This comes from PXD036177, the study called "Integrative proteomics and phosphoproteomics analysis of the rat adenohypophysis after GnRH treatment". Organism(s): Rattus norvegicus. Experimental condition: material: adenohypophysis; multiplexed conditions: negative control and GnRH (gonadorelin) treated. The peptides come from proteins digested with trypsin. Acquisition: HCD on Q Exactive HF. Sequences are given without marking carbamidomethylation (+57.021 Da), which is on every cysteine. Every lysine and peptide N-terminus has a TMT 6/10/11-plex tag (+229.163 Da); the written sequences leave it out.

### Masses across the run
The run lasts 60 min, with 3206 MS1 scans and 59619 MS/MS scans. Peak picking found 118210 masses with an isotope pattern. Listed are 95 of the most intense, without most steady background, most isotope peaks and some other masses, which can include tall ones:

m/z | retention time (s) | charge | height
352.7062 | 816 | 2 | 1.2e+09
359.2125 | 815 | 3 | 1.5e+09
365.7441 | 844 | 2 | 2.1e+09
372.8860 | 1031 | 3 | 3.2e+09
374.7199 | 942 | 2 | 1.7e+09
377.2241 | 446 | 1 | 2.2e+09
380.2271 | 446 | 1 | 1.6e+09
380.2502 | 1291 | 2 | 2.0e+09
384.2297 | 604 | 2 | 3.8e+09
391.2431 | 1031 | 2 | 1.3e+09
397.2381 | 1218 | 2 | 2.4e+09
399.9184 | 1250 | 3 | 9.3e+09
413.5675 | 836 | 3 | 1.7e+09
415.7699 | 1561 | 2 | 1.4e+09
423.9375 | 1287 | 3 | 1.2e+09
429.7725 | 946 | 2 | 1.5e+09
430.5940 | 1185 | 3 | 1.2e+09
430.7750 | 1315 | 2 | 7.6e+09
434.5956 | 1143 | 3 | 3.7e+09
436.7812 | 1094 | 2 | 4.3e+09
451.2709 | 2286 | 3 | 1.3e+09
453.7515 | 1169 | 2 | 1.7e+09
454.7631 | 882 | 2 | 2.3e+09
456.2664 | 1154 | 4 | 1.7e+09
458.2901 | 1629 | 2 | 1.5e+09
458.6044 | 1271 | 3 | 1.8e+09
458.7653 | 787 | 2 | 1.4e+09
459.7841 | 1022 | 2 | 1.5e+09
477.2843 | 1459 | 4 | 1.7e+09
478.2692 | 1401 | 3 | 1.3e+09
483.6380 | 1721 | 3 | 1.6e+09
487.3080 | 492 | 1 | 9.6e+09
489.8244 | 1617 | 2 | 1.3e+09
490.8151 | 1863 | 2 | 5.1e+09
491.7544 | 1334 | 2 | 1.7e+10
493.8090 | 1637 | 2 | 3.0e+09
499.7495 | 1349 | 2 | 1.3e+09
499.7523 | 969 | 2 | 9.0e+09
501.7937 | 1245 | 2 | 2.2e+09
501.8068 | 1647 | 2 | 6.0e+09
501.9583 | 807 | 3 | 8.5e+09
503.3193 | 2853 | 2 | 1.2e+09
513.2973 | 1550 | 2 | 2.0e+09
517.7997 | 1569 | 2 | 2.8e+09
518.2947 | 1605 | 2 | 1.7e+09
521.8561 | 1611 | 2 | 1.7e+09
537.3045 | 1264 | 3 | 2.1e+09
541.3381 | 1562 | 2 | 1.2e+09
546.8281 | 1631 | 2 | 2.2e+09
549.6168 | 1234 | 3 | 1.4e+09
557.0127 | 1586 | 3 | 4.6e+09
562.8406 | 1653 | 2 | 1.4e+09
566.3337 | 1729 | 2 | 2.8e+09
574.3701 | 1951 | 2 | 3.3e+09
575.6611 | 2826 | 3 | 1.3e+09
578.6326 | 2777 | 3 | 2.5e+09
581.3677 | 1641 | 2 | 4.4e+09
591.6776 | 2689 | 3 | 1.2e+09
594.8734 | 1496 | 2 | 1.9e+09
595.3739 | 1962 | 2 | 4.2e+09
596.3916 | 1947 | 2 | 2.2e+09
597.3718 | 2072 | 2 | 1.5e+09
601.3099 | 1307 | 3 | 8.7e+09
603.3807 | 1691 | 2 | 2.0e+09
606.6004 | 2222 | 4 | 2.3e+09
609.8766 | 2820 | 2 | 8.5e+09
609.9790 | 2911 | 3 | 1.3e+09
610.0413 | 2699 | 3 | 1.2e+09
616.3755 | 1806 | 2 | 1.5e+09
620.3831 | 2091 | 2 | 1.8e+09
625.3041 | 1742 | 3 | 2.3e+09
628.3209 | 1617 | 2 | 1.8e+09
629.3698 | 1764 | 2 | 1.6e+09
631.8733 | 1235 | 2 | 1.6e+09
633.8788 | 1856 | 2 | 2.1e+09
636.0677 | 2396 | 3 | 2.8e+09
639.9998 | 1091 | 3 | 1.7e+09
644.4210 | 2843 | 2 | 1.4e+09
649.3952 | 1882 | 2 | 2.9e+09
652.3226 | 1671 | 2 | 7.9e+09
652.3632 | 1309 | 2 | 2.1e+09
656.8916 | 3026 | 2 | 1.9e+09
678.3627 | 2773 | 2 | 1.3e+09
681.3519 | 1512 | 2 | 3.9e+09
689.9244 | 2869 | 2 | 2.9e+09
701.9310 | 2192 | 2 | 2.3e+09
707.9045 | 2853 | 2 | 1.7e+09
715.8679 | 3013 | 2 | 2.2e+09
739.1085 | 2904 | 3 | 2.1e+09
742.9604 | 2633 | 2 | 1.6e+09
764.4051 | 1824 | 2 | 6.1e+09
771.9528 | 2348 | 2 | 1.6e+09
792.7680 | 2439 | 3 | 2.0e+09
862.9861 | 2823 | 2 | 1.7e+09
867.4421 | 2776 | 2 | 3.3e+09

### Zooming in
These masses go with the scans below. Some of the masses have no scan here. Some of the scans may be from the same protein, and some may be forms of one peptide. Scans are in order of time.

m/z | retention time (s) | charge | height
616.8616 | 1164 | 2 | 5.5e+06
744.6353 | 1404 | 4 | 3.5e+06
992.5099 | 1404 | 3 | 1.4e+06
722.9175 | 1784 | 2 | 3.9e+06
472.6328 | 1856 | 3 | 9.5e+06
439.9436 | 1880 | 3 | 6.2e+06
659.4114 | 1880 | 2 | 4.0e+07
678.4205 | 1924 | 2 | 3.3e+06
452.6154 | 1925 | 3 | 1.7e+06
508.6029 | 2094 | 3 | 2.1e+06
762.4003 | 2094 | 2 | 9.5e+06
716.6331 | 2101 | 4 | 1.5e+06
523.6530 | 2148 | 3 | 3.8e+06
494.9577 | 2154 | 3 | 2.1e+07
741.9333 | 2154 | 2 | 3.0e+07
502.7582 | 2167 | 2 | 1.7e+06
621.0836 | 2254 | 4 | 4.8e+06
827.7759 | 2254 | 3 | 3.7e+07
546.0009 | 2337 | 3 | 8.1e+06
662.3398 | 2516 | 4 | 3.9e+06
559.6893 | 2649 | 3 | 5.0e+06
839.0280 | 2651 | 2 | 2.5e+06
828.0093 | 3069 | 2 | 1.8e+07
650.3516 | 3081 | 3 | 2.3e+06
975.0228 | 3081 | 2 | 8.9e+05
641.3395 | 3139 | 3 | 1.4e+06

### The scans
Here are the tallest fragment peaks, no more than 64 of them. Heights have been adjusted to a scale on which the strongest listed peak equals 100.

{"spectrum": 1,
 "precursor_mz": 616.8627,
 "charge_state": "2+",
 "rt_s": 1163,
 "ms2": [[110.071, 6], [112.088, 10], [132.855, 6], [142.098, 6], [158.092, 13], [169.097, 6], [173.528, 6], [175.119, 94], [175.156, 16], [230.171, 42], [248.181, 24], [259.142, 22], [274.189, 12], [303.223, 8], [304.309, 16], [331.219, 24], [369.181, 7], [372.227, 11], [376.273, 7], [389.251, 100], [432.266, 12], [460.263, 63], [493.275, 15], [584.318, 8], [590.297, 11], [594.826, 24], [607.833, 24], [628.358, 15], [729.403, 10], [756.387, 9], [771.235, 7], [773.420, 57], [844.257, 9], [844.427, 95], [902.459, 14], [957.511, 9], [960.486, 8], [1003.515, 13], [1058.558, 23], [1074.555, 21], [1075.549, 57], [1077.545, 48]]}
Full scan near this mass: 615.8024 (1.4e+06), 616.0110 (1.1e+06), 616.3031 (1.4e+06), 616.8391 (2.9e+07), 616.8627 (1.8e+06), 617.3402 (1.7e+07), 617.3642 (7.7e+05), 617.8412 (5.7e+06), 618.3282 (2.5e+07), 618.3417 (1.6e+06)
Candidates: unidentified

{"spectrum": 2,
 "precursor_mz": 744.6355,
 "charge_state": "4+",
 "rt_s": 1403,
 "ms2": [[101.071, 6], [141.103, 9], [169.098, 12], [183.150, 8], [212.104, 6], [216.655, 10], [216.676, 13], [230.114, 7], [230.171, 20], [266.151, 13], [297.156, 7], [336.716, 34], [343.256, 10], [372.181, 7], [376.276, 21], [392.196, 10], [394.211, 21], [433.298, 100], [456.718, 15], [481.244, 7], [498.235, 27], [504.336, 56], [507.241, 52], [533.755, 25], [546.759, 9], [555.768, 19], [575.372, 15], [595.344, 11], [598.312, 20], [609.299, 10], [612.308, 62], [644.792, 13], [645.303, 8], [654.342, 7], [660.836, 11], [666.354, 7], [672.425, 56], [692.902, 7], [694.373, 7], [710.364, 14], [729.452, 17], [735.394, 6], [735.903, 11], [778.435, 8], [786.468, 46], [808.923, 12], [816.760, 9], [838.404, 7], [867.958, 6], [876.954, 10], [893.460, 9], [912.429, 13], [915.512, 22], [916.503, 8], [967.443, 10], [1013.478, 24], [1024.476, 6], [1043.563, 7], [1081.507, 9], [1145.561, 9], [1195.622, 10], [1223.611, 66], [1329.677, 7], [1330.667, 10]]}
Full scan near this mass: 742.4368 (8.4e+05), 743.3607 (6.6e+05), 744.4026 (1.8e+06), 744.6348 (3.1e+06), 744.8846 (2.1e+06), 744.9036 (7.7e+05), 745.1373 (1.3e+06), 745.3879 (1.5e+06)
Candidates:
1) TEGHEETPLPPAQSQTQEGGPAAGK, very high
Protein: Microtubule-associated protein 6 (Map6, Q63560)
Fragment matches: 433.298: y2, 1223.611: b9, 612.308: b9++, 504.336: y3, 672.425: y5, 507.241: b7++, 786.468: y7, 336.716: y5++, 498.235: b7-H2O++, 1013.478: b7, 915.512: y8, 376.276: y1, 394.211: internal PPAQ, 230.171: tag ion, 555.768: b8++, 729.452: y6, 575.372: y4, 456.718: b6++, 912.429: b6, 266.151: internal PPA, 169.098: internal PA, 660.836: b10++, 609.299: internal PPAQSQ, 392.196: b5++, 876.954: y16++, 1195.622: a9, 141.103: internal PA-CO, 546.759: b8-H2O++, 297.156: internal PAQ, 230.114: internal QT, 654.342: b4, 1043.563: y9, 481.244: internal PPAQS, 867.958: y16-H2O++, 212.104: internal GGP, 101.071: imm. Q
Probably co-isolated: LHDDLCEK, 2+, precursor 744.40. Ions: 595.344: b3, 710.364: b4, 778.435: y4, 893.460: y5

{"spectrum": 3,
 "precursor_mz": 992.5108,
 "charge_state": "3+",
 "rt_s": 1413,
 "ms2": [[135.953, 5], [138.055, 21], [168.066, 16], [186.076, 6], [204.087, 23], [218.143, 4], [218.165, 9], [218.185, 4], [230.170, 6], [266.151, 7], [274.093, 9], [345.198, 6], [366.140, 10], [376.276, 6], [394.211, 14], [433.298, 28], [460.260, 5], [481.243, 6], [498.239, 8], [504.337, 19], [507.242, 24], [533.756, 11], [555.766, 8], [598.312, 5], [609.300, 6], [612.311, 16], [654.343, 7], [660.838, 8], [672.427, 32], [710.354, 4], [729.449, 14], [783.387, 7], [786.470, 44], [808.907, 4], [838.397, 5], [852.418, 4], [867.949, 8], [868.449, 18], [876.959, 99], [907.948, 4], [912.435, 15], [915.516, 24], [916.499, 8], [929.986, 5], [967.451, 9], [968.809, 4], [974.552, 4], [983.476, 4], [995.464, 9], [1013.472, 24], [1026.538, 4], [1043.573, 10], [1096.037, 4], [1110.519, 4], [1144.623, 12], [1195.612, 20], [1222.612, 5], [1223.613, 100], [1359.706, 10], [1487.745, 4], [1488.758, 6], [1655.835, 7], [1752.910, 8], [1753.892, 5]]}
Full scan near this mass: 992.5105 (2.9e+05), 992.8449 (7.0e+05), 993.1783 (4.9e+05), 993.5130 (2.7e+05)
The same neutral mass as scan 2, in a different charge state and at about the same time. The peaks in common include that scan's y2, y3, y5, y6, y7, y8, y9 and y16++.
Candidates:
1) TEGHEETPLPPAQSQTQEGGPAAGK, very high
Protein: Microtubule-associated protein 6 (Map6, Q63560)
Fragment matches: 1223.613: b9, 876.959: y16++, 786.470: y7, 672.427: y5, 433.298: y2, 1013.472: b7, 507.242: b7++, 915.516: y8, 1195.612: a9, 504.337: y3, 868.449: y16-NH3++, 612.311: b9++, 912.435: b6, 729.449: y6, 394.211: internal PPAQ, 1144.623: y10, 1043.573: y9, 1359.706: y12, 995.464: b7-H2O, 660.838: b10++, 498.239: b7-H2O++, 1752.910: y16, 867.949: y16-H2O++, 555.766: b8++, 654.343: b4, 266.151: internal PPA, 783.387: b5, 1655.835: y15, 230.170: tag ion, 609.300: internal PPAQSQ, 1488.758: b12, 376.276: y1, 481.243: internal PPAQS, 460.260: b2, 852.418: b14++, 808.907: b13++, 1110.519: b8, 1026.538: y9-NH3, 907.948: b15-NH3++

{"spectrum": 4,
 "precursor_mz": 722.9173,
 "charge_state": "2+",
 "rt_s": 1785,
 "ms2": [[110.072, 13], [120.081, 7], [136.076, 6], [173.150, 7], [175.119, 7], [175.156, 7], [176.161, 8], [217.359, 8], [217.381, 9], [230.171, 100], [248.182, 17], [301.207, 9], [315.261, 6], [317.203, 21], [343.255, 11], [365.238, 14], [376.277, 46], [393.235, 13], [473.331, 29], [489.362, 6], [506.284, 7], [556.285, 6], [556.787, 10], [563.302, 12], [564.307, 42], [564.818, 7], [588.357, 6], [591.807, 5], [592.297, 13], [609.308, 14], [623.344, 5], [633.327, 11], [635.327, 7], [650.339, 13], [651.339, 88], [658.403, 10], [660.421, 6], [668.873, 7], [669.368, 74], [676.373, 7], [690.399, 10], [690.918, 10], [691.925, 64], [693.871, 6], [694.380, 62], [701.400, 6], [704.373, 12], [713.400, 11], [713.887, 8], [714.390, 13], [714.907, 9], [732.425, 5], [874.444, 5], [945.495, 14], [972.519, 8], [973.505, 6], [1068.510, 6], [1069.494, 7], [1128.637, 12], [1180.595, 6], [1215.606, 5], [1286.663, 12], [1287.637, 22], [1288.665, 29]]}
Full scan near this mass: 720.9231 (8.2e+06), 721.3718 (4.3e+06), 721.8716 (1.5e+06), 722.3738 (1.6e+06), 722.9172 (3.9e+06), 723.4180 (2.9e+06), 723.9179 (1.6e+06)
Candidates:
1) SPGLEMQPK, high
Protein: Zinc finger ZZ-type and EF-hand domain containing 1 (Zzef1, D3ZG78)
Fragment matches: 230.171: tag ion, 376.277: y1, 473.331: y2, 317.203: b1, 714.390: parent-NH3++, 1128.637: y8, 713.400: b5, 972.519: b7, 564.818: y8++, 732.425: y4

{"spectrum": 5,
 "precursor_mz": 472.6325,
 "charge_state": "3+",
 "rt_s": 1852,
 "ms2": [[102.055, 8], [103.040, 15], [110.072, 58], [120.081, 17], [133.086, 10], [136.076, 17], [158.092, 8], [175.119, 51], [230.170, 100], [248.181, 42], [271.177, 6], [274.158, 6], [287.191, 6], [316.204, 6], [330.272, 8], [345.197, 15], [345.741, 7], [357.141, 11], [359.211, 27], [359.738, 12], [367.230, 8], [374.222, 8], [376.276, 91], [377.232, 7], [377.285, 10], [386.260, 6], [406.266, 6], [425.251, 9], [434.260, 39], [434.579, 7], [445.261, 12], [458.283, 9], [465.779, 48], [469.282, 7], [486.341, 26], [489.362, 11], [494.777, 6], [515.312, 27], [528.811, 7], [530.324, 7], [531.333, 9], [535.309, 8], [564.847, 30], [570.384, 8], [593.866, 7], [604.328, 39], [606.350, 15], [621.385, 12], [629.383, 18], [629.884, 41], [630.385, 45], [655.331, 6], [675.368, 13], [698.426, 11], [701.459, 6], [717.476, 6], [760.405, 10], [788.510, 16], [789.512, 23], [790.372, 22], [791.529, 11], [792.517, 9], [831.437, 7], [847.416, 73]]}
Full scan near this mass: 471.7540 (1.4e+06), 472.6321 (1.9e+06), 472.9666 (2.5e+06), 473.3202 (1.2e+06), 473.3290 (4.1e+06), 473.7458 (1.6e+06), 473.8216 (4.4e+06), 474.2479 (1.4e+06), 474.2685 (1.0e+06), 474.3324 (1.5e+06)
Candidates:
1) MKPDVVLR, high
Protein: Zinc finger ZZ-type and EF-hand domain containing 1 (Zzef1, D3ZG78)
Fragment matches: 230.170: tag ion, 175.119: y1, 465.779: b4++, 564.847: b6++, 515.312: b5++, 486.341: y4, 621.385: b7++, 359.738: b2++, 698.426: y6, 158.092: y1-NH3, 271.177: y2-NH3

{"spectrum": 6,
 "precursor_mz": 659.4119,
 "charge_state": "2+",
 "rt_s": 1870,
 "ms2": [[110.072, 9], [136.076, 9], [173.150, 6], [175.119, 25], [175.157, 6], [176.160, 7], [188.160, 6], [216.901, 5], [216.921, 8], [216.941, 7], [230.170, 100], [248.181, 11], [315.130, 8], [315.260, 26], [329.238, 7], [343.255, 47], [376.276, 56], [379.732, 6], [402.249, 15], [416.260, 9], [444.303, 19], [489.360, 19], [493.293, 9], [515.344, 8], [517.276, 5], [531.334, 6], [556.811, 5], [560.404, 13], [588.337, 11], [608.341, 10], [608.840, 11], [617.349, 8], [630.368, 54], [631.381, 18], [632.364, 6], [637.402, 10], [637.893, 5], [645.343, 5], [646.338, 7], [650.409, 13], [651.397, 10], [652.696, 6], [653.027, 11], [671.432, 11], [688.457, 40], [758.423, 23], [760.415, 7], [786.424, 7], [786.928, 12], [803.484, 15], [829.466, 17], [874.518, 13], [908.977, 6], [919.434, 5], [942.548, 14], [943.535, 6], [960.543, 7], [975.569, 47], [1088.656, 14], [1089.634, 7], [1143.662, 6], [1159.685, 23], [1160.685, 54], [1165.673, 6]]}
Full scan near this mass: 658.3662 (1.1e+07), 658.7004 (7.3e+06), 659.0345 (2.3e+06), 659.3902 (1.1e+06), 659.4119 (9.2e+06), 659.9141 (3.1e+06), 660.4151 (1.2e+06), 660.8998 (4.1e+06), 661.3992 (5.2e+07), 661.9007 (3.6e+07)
Candidates:
1) ITADQALK, very high
Protein: Calcium/calmodulin-dependent protein kinase type II subunit gamma (Camk2g, P11730)
Fragment matches: 230.170: tag ion, 376.276: y1, 630.368: b4, 975.569: y7, 343.255: b1, 688.457: y4, 315.260: a1, 758.423: b5, 489.360: y2, 444.303: b2, 829.466: b6, 803.484: y5, 402.249: y5++, 942.548: b7, 560.404: y3, 650.409: parent-H2O++, 874.518: y6, 671.432: y4-NH3, 515.344: b3, 315.130: internal ADQ

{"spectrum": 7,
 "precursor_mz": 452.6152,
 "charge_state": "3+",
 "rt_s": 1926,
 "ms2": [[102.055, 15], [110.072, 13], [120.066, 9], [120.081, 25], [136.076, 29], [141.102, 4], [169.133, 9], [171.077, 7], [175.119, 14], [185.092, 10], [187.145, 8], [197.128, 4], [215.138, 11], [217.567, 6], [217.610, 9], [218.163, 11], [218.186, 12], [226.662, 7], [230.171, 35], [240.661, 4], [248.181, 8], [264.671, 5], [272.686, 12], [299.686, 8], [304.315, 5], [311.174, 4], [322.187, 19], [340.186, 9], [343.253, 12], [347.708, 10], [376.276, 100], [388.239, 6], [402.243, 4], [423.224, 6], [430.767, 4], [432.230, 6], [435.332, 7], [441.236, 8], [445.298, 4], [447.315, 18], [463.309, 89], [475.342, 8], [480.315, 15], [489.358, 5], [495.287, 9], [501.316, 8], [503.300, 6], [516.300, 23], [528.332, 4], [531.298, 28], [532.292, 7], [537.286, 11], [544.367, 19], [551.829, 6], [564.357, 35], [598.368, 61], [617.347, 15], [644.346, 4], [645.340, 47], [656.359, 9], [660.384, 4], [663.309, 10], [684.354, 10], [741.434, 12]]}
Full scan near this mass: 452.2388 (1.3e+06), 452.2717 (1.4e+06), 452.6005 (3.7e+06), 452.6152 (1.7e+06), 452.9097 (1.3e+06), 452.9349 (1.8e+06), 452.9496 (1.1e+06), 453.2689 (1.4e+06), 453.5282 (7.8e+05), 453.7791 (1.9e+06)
Candidates:
1) DSVPLAPAK, very high
Protein: Microtubule-associated protein 6 (Map6, Q63560)
Fragment matches: 376.276: y1, 230.171: tag ion, 531.298: b3, 544.367: y3, 447.315: y2, 741.434: b5, 272.686: y3++, 503.300: a3, 432.230: b2

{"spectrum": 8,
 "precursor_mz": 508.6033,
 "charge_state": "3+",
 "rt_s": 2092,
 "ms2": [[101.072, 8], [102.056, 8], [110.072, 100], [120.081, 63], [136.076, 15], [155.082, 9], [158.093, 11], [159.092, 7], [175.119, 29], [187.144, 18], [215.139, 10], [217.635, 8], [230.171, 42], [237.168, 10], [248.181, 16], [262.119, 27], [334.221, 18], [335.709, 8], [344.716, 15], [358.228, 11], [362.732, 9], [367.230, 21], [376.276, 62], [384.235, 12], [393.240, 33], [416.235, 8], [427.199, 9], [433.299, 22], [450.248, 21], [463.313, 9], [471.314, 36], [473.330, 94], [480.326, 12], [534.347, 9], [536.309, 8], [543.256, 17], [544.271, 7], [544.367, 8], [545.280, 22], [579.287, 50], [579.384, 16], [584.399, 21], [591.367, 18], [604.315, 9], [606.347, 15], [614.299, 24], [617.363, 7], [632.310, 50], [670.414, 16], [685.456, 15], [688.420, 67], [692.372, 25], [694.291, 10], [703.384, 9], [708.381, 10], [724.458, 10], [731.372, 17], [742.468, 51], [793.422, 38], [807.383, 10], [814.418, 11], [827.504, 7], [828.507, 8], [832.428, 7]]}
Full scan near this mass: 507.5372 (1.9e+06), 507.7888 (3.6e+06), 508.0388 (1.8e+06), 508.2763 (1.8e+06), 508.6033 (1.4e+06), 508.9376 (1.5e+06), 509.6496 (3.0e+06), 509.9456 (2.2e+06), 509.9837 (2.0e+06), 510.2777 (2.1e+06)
Candidates:
1) GEESVTLEQFR, very high
Protein: Zinc finger ZZ-type and EF-hand domain containing 1 (Zzef1, D3ZG78)
Fragment matches: 120.081: imm. F, 579.287: y4, 632.310: b4, 230.171: tag ion, 793.422: y6, 175.119: y1, 692.372: y5, 614.299: b4-H2O, 545.280: b3, 450.248: y3, 731.372: b5, 158.093: y1-NH3, 814.418: b6-H2O, 604.315: a4, 703.384: a5, 102.056: imm. E, 416.235: b2, 101.072: imm. Q, 832.428: b6

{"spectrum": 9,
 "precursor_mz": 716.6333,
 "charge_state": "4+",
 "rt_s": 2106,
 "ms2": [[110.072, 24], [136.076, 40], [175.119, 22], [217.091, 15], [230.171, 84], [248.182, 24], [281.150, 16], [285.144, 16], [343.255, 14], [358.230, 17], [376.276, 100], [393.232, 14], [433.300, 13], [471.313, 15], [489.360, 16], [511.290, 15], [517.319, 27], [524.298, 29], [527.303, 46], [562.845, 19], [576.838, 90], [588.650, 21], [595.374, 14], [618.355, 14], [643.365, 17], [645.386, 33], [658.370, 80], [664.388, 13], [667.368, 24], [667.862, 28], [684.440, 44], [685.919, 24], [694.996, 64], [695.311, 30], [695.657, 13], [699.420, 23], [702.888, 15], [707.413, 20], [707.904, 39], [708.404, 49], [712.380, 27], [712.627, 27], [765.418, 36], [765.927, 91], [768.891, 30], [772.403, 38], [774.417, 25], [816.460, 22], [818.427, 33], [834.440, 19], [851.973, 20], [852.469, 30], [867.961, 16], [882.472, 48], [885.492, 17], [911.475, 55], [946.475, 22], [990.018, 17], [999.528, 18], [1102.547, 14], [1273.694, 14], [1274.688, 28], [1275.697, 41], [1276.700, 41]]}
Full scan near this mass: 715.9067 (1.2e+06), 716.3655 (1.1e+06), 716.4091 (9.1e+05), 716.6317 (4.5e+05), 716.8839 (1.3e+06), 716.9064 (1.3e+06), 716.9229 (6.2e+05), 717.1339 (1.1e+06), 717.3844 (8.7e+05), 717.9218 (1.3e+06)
Candidates:
1) LQGDQ[Deamidated]INTPHNVLVEYQQRPQR, very high
Protein: Uridine phosphorylase (Upp1, Q499V1)
Fragment matches: 230.171: tag ion, 708.404: y11++, 882.472: y14++, 136.076: imm. Y, 772.403: b5, 765.418: y12++, 667.862: b10++, 712.627: parent-NH3++++ M+1, 712.380: parent-NH3++++, 774.417: b12++, 110.072: imm. H, 667.368: y5-NH3, 175.119: y1, 588.650: y14+++, 999.528: b7, 643.365: b4, 990.018: y16++, 885.492: b6, 471.313: b2, 343.255: b1

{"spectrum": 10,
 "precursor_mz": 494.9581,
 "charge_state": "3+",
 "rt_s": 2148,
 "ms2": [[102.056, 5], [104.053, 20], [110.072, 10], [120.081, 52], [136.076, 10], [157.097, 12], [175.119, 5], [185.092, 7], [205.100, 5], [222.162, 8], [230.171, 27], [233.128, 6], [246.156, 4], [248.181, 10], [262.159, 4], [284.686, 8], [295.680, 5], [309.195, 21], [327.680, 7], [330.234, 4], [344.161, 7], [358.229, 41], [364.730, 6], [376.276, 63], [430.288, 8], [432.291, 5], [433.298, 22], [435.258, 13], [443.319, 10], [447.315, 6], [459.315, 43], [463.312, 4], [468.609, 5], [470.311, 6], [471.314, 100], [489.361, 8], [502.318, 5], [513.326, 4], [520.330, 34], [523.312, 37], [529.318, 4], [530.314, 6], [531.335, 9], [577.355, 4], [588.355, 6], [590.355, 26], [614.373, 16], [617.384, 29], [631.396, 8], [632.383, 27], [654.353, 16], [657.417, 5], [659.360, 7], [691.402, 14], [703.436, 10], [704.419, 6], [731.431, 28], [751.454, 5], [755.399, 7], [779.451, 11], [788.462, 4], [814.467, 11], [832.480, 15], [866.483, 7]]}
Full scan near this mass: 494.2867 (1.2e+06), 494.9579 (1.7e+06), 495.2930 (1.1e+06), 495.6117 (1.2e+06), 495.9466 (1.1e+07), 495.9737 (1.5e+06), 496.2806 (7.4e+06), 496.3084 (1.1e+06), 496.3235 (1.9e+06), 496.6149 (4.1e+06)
Candidates:
1) SLTTFSPSGK, very high
Protein: Proteasome subunit alpha type-2 (Psma2, P17220)
Fragment matches: 376.276: y1, 120.081: imm. F, 520.330: y3, 617.384: y4, 230.171: tag ion, 632.383: b4, 433.298: y2, 309.195: y4++, 614.373: b4-H2O, 779.451: b5, 531.335: b3, 430.288: b2, 866.483: b6, 704.419: y5, 751.454: a5, 502.318: y3-H2O, 513.326: b3-H2O

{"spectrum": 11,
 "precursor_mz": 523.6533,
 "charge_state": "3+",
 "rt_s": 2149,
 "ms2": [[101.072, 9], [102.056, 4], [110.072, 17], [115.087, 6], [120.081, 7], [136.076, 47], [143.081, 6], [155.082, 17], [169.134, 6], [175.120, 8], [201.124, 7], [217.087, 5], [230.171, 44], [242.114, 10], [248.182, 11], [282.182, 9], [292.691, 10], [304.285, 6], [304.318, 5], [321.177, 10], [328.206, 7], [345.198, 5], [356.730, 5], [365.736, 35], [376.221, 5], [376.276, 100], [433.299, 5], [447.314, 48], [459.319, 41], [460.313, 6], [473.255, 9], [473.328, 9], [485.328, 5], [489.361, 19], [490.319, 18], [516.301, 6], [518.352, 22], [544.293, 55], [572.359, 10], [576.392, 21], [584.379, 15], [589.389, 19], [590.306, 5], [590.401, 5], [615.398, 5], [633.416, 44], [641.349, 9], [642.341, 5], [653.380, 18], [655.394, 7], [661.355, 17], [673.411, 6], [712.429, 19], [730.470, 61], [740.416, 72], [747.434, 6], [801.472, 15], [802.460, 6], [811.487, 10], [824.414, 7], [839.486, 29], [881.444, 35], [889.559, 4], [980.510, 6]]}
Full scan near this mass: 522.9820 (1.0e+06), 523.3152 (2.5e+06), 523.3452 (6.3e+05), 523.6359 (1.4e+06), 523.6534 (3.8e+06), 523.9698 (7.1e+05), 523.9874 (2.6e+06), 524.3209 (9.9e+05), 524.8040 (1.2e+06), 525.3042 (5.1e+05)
Candidates:
1) DQAPVVPGSLK, very high
Protein: Microtubule-associated protein 6 (Map6, Q63560)
Fragment matches: 376.276: y1, 740.416: b5, 730.470: y5, 544.293: b3, 230.171: tag ion, 633.416: y4, 365.736: y5++, 839.486: b6, 576.392: y3, 489.361: y2, 155.082: internal PG, 242.114: internal PGS, 811.487: a6, 641.349: b4, 473.255: b2, 101.072: imm. Q, 201.124: internal SL, 516.301: a3, 345.198: b1, 356.730: y5-H2O++, 615.398: y4-H2O

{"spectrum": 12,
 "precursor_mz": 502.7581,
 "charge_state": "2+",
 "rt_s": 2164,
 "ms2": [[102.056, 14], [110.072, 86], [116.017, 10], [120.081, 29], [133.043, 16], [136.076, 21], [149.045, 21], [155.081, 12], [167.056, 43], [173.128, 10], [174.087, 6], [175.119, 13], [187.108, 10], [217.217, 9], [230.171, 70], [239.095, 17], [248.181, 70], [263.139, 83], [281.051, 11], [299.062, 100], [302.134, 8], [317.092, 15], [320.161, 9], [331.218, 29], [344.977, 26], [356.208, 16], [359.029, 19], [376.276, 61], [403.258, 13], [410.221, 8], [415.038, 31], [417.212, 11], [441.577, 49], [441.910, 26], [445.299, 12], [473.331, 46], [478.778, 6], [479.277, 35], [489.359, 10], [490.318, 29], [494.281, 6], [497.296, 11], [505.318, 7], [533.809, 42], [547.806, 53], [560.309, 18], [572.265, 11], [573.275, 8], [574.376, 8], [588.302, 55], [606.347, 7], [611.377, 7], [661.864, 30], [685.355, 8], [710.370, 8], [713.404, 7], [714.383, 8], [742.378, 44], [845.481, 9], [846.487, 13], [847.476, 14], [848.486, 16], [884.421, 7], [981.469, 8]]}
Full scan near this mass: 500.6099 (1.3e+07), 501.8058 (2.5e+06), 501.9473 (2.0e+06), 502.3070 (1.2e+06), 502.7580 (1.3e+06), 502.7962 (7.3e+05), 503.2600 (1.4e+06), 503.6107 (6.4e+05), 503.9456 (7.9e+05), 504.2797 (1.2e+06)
Candidates:
1) TPCPGPF, high
Protein: Propionate--CoA ligase (Acss2, A0A8I6GJ11)
Fragment matches: 263.139: y2, 230.171: tag ion, 588.302: b3, 742.378: b5, 331.218: b1, 120.081: imm. F, 560.309: a3, 133.043: imm. C(cam), 417.212: y4, 320.161: y3, 714.383: a5, 685.355: b4

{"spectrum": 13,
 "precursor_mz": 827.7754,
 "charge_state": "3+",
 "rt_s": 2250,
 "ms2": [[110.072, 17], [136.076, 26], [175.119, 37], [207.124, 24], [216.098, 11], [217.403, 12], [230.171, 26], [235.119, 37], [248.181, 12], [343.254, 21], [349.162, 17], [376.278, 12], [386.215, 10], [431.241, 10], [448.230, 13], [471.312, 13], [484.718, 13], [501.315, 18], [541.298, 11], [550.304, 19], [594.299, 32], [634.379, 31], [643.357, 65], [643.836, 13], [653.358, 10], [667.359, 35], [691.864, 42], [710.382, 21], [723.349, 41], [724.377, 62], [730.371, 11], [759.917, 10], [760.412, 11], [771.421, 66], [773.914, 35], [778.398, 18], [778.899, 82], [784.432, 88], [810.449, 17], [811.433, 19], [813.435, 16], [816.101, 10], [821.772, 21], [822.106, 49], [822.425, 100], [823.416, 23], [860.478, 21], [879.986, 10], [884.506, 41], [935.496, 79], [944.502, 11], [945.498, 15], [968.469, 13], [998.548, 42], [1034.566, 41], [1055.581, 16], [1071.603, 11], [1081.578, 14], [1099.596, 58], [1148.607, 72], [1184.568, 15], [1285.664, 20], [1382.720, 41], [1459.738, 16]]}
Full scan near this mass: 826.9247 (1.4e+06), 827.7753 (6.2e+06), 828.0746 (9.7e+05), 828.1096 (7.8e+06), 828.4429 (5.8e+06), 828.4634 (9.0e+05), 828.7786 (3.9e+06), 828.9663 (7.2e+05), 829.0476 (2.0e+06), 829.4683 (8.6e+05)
Relative to scan 9, the neutral mass is about 382.20 Da lighter. Recurring here: that scan's b1, b2, b4 and y1.
Candidates:
1) LQGDQINTPHNVLVEYQQR, very high
Protein: Uridine phosphorylase (Upp1, Q499V1)
Fragment matches: 935.496: y7, 1148.607: y9, 771.421: b5, 643.357: b4, 724.377: b11++, 1099.596: b8, 822.106: parent-NH3+++, 998.548: b7, 691.864: y11++, 1382.720: y11, 1034.566: y8, 723.349: y5, 884.506: b6, 175.119: y1, 235.119: internal PH, 667.359: b10++, 773.914: b12++, 594.299: y4, 136.076: imm. Y, 230.171: tag ion, 207.124: internal PH-CO, 343.254: b1, 821.772: parent-H2O+++, 1285.664: y10, 349.162: internal PHN, 110.072: imm. H, 1081.578: b8-H2O, 471.312: b2, 448.230: internal PHNV, 1071.603: a8, 944.502: b15++, 216.098: internal NT, 879.986: b14++, 431.241: y3

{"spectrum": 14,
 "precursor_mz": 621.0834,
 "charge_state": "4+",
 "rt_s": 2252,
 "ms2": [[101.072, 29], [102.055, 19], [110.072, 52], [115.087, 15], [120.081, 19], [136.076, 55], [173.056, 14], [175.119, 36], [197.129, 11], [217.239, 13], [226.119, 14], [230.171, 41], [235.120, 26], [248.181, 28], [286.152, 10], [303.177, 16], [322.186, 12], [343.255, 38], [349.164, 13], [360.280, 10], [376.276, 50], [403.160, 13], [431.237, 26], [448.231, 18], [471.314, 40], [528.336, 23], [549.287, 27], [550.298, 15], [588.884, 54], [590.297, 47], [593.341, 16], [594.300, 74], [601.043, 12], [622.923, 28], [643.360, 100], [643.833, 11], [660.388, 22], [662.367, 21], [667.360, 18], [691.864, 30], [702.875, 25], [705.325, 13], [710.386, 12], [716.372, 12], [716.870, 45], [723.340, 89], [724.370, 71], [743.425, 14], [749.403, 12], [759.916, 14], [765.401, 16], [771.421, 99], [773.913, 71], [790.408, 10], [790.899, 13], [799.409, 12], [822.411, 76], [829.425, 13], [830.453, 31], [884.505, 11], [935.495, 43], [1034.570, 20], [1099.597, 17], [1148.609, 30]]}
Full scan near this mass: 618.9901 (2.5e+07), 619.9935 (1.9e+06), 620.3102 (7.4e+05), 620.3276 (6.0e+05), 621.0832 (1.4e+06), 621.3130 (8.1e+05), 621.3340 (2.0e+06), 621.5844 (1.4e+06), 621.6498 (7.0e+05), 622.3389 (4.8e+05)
Same neutral mass as scan 13, in a different charge state and at about the same time. Recurring here: that scan's y1, y3, y4, y5, y7, y8, y9 and y11++.
Candidates:
1) LQGDQINTPHNVLVEYQQR, very high
Protein: Uridine phosphorylase (Upp1, Q499V1)
Fragment matches: 643.360: b4, 771.421: b5, 723.340: y5, 822.411: y6, 594.300: y4, 773.913: b12++, 136.076: imm. Y, 110.072: imm. H, 935.495: y7, 230.171: tag ion, 471.314: b2, 343.255: b1, 175.119: y1, 830.453: b13++, 691.864: y11++, 1148.609: y9, 101.072: imm. Q, 431.237: y3, 235.120: internal PH, 528.336: b3, 660.388: internal PHNVLV, 1034.570: y8, 102.055: imm. E, 448.231: internal PHNV, 667.360: b10++, 1099.597: b8, 303.177: y2, 765.401: b12-NH3++, 743.425: a5, 173.056: internal GD, 790.899: y13-NH3++, 349.164: internal PHN, 799.409: y13++, 884.505: b6, 286.152: y2-NH3, 790.408: y13-H2O++

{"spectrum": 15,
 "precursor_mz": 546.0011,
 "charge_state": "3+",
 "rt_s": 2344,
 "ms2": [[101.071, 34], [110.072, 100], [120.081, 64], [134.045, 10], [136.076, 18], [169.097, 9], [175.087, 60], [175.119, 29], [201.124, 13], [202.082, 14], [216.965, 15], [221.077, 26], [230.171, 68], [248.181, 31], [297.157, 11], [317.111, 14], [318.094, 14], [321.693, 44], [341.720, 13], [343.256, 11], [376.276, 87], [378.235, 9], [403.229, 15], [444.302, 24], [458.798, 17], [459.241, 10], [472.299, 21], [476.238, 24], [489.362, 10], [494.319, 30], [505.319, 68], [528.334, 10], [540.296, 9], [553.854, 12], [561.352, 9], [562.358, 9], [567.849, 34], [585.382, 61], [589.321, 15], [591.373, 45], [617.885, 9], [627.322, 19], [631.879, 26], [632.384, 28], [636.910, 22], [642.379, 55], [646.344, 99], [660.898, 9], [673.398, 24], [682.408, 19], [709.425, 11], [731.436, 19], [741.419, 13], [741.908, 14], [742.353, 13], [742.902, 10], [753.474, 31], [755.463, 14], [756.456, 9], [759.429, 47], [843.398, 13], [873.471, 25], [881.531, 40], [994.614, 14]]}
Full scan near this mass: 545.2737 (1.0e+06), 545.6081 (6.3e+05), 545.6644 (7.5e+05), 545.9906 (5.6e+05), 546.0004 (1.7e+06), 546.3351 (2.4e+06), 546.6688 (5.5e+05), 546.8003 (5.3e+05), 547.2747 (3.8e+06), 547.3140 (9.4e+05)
Candidates:
1) IELPAQLHEK, very high
Protein: Dedicator of cytokinesis 9 (Dock9, F1LSM8)
Fragment matches: 110.072: imm. H, 376.276: y1, 230.171: tag ion, 505.319: y2, 585.382: b3, 642.379: y3, 321.693: y3++, 881.531: b6, 101.071: imm. Q, 753.474: b5, 444.302: a2, 472.299: b2, 755.463: y4, 994.614: b7, 343.256: b1, 297.157: internal PAQ, 378.235: y4++

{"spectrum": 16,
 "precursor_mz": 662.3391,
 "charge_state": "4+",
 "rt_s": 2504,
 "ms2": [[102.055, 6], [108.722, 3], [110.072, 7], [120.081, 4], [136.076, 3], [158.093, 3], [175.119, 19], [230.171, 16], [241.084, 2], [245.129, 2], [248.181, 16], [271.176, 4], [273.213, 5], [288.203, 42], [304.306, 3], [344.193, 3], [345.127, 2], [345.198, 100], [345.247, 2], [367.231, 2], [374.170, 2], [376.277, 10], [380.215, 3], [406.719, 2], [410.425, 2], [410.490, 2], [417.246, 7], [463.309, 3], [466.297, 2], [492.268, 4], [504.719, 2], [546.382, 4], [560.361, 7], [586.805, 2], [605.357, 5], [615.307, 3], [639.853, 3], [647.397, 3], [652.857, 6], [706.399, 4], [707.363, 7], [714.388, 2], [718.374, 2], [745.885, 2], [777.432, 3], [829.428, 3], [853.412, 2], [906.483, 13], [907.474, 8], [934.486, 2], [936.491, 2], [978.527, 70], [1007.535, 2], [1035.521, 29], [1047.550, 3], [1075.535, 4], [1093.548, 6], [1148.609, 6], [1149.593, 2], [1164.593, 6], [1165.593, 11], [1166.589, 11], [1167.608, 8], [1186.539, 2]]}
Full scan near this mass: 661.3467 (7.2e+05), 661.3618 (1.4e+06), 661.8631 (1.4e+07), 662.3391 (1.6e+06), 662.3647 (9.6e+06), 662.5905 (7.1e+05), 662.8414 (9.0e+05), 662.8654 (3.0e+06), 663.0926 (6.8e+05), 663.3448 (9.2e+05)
Candidates: unknown

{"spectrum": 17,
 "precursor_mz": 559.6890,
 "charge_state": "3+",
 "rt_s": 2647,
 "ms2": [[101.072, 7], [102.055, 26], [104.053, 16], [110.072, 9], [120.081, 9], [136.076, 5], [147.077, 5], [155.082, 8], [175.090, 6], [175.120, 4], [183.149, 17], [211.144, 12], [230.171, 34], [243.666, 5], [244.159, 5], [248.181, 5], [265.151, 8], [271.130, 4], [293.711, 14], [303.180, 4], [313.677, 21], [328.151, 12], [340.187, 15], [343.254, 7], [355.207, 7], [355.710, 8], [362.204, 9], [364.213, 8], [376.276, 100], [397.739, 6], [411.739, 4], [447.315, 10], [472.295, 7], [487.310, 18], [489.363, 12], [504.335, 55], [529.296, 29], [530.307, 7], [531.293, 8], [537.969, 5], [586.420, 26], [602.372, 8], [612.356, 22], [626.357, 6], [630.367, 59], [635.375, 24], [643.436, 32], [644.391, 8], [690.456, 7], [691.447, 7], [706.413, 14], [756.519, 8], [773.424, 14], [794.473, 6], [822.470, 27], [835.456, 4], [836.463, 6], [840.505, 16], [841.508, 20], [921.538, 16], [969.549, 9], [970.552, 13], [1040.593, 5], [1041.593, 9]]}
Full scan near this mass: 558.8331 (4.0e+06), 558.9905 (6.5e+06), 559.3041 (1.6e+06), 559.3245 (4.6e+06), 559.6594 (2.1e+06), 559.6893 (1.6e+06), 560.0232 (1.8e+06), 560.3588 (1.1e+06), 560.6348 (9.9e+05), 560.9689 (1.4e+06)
Candidates:
1) NQGPPVVLGPIK, very high
Protein: Microtubule-associated protein 6 (Map6, Q63560)
Fragment matches: 376.276: y1, 230.171: tag ion, 643.436: y4, 529.296: b3, 822.470: b6, 586.420: y3, 921.538: b7, 293.711: y3++, 489.363: y2, 756.519: y5, 101.072: imm. Q, 794.473: a6

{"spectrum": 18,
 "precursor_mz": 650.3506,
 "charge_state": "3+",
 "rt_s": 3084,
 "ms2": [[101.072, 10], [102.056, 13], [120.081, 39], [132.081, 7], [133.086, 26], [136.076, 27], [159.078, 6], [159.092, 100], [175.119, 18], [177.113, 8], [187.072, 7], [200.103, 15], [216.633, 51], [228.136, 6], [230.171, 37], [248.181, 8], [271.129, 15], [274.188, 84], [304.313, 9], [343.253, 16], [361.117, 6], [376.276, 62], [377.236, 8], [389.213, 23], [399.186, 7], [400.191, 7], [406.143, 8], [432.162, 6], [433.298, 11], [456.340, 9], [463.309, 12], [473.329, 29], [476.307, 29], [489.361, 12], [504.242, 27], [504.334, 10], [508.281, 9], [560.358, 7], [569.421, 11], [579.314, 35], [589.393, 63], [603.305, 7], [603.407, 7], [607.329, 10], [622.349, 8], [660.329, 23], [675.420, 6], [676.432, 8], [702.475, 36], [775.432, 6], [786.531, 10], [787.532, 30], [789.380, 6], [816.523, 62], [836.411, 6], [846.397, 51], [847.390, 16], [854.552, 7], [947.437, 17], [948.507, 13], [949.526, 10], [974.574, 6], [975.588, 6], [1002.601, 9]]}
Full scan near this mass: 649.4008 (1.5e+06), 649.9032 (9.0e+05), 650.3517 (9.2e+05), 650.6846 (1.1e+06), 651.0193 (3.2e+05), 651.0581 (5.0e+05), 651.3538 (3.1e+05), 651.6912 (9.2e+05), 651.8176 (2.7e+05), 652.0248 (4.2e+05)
Candidates:
1) FVLINWTGEGVN[Deamidated]DVR, very high
Protein: Drebrin-like protein (Dbnl, Q9JHL4)
Fragment matches: 159.092: imm. W, 274.188: y2, 589.393: b3, 816.523: b5, 846.397: y8, 120.081: imm. F, 230.171: tag ion, 702.475: b4, 476.307: b2, 504.242: y4, 389.213: y3, 660.329: y6, 175.119: y1, 947.437: y9, 102.056: imm. E, 1002.601: b6, 377.236: b1, 187.072: internal GE, 603.305: y5, 159.078: internal TG, 789.380: y7, 228.136: internal IN

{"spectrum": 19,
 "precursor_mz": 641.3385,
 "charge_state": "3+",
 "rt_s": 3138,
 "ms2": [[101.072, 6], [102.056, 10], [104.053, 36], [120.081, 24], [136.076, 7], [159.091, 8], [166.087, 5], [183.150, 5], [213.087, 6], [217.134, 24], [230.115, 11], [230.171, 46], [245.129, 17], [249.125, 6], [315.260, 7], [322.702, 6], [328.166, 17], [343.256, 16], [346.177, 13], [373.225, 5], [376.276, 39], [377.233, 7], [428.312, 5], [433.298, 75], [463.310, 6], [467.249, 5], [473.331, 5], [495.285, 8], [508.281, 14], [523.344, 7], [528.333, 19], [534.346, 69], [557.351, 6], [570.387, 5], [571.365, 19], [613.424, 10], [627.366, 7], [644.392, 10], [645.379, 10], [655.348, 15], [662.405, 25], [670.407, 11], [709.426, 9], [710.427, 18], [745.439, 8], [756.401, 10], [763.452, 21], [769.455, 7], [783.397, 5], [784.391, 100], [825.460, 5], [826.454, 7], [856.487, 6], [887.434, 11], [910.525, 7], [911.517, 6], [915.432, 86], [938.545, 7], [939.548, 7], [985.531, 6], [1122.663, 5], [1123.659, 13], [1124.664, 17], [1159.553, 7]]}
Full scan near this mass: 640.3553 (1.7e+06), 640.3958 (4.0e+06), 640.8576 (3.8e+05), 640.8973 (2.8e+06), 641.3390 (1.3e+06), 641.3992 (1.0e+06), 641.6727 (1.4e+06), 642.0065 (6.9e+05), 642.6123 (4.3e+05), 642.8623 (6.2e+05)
Candidates:
1) FMFEMPFTQTGK, very high
Protein: Dedicator of cytokinesis 9 (Dock9, F1LSM8)
Fragment matches: 784.391: b4, 915.432: b5, 433.298: y2, 534.346: y3, 230.171: tag ion, 376.276: y1, 104.053: imm. M, 662.405: y4, 120.081: imm. F, 217.134: internal PF-CO, 763.452: y5, 245.129: internal PF, 328.166: internal PFT-H2O, 655.348: b3, 508.281: b2, 346.177: internal PFT, 230.115: internal TQ, 887.434: a5, 644.392: y4-H2O, 645.379: y4-NH3, 102.056: imm. E, 756.401: a4, 495.285: y7-H2O++, 745.439: y5-H2O, 910.525: y6, 1159.553: b7, 101.072: imm. Q, 249.125: internal FT, 322.702: y4-H2O++, 373.225: y5-H2O++

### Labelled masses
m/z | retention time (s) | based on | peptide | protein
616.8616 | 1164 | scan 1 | no label | -
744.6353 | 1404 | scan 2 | TEGHEETPLPPAQSQTQEGGPAAGK | Map6
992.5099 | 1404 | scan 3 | TEGHEETPLPPAQSQTQEGGPAAGK | Map6
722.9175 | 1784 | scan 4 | SPGLEMQPK | Zzef1
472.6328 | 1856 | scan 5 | MKPDVVLR | Zzef1
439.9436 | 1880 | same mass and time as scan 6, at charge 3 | ITADQALK | Camk2g
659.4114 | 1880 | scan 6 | ITADQALK | Camk2g
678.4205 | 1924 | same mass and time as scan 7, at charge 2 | DSVPLAPAK | Map6
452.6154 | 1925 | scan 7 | DSVPLAPAK | Map6
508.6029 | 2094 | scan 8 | GEESVTLEQFR | Zzef1
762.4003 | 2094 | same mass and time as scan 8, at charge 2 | GEESVTLEQFR | Zzef1
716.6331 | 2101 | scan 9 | LQGDQ[Deamidated]INTPHNVLVEYQQRPQR | Upp1
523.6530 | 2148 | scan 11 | DQAPVVPGSLK | Map6
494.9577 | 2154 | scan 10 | SLTTFSPSGK | Psma2
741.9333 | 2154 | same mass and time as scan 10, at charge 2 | SLTTFSPSGK | Psma2
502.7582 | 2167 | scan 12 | TPCPGPF | Acss2
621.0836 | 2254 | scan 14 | LQGDQINTPHNVLVEYQQR | Upp1
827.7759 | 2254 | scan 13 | LQGDQINTPHNVLVEYQQR | Upp1
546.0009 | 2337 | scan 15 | IELPAQLHEK | Dock9
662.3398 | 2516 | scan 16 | no label | -
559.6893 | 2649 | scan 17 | NQGPPVVLGPIK | Map6
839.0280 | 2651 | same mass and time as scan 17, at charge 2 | NQGPPVVLGPIK | Map6
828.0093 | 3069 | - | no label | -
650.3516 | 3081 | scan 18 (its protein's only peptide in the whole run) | FVLINWTGEGVN[Deamidated]DVR | Dbnl (rests on one peptide)
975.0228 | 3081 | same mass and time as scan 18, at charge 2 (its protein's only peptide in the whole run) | FVLINWTGEGVN[Deamidated]DVR | Dbnl (rests on one peptide)
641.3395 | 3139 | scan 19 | FMFEMPFTQTGK | Dock9

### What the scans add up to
- Scans 2, 3, 7, 11 and 17: 4 peptides of Microtubule-associated protein 6 (Map6, Q63560). These scans cover residues 340-364, 668-678, 725-733 and 875-886 of its 952 residues.
- Scans 4, 5 and 8: 3 peptides of Zinc finger ZZ-type and EF-hand domain containing 1 (Zzef1, D3ZG78). These scans cover residues 91-101, 292-299 and 1488-1496 of its 2965 residues.
- Scans 9, 13 and 14: 2 peptides of Uridine phosphorylase (Upp1, Q499V1). These scans cover residues 278-299 of its 312 residues.
- Scans 15 and 19: 2 peptides of Dedicator of cytokinesis 9 (Dock9, F1LSM8). These scans cover residues 713-722 and 1905-1916 of its 2116 residues.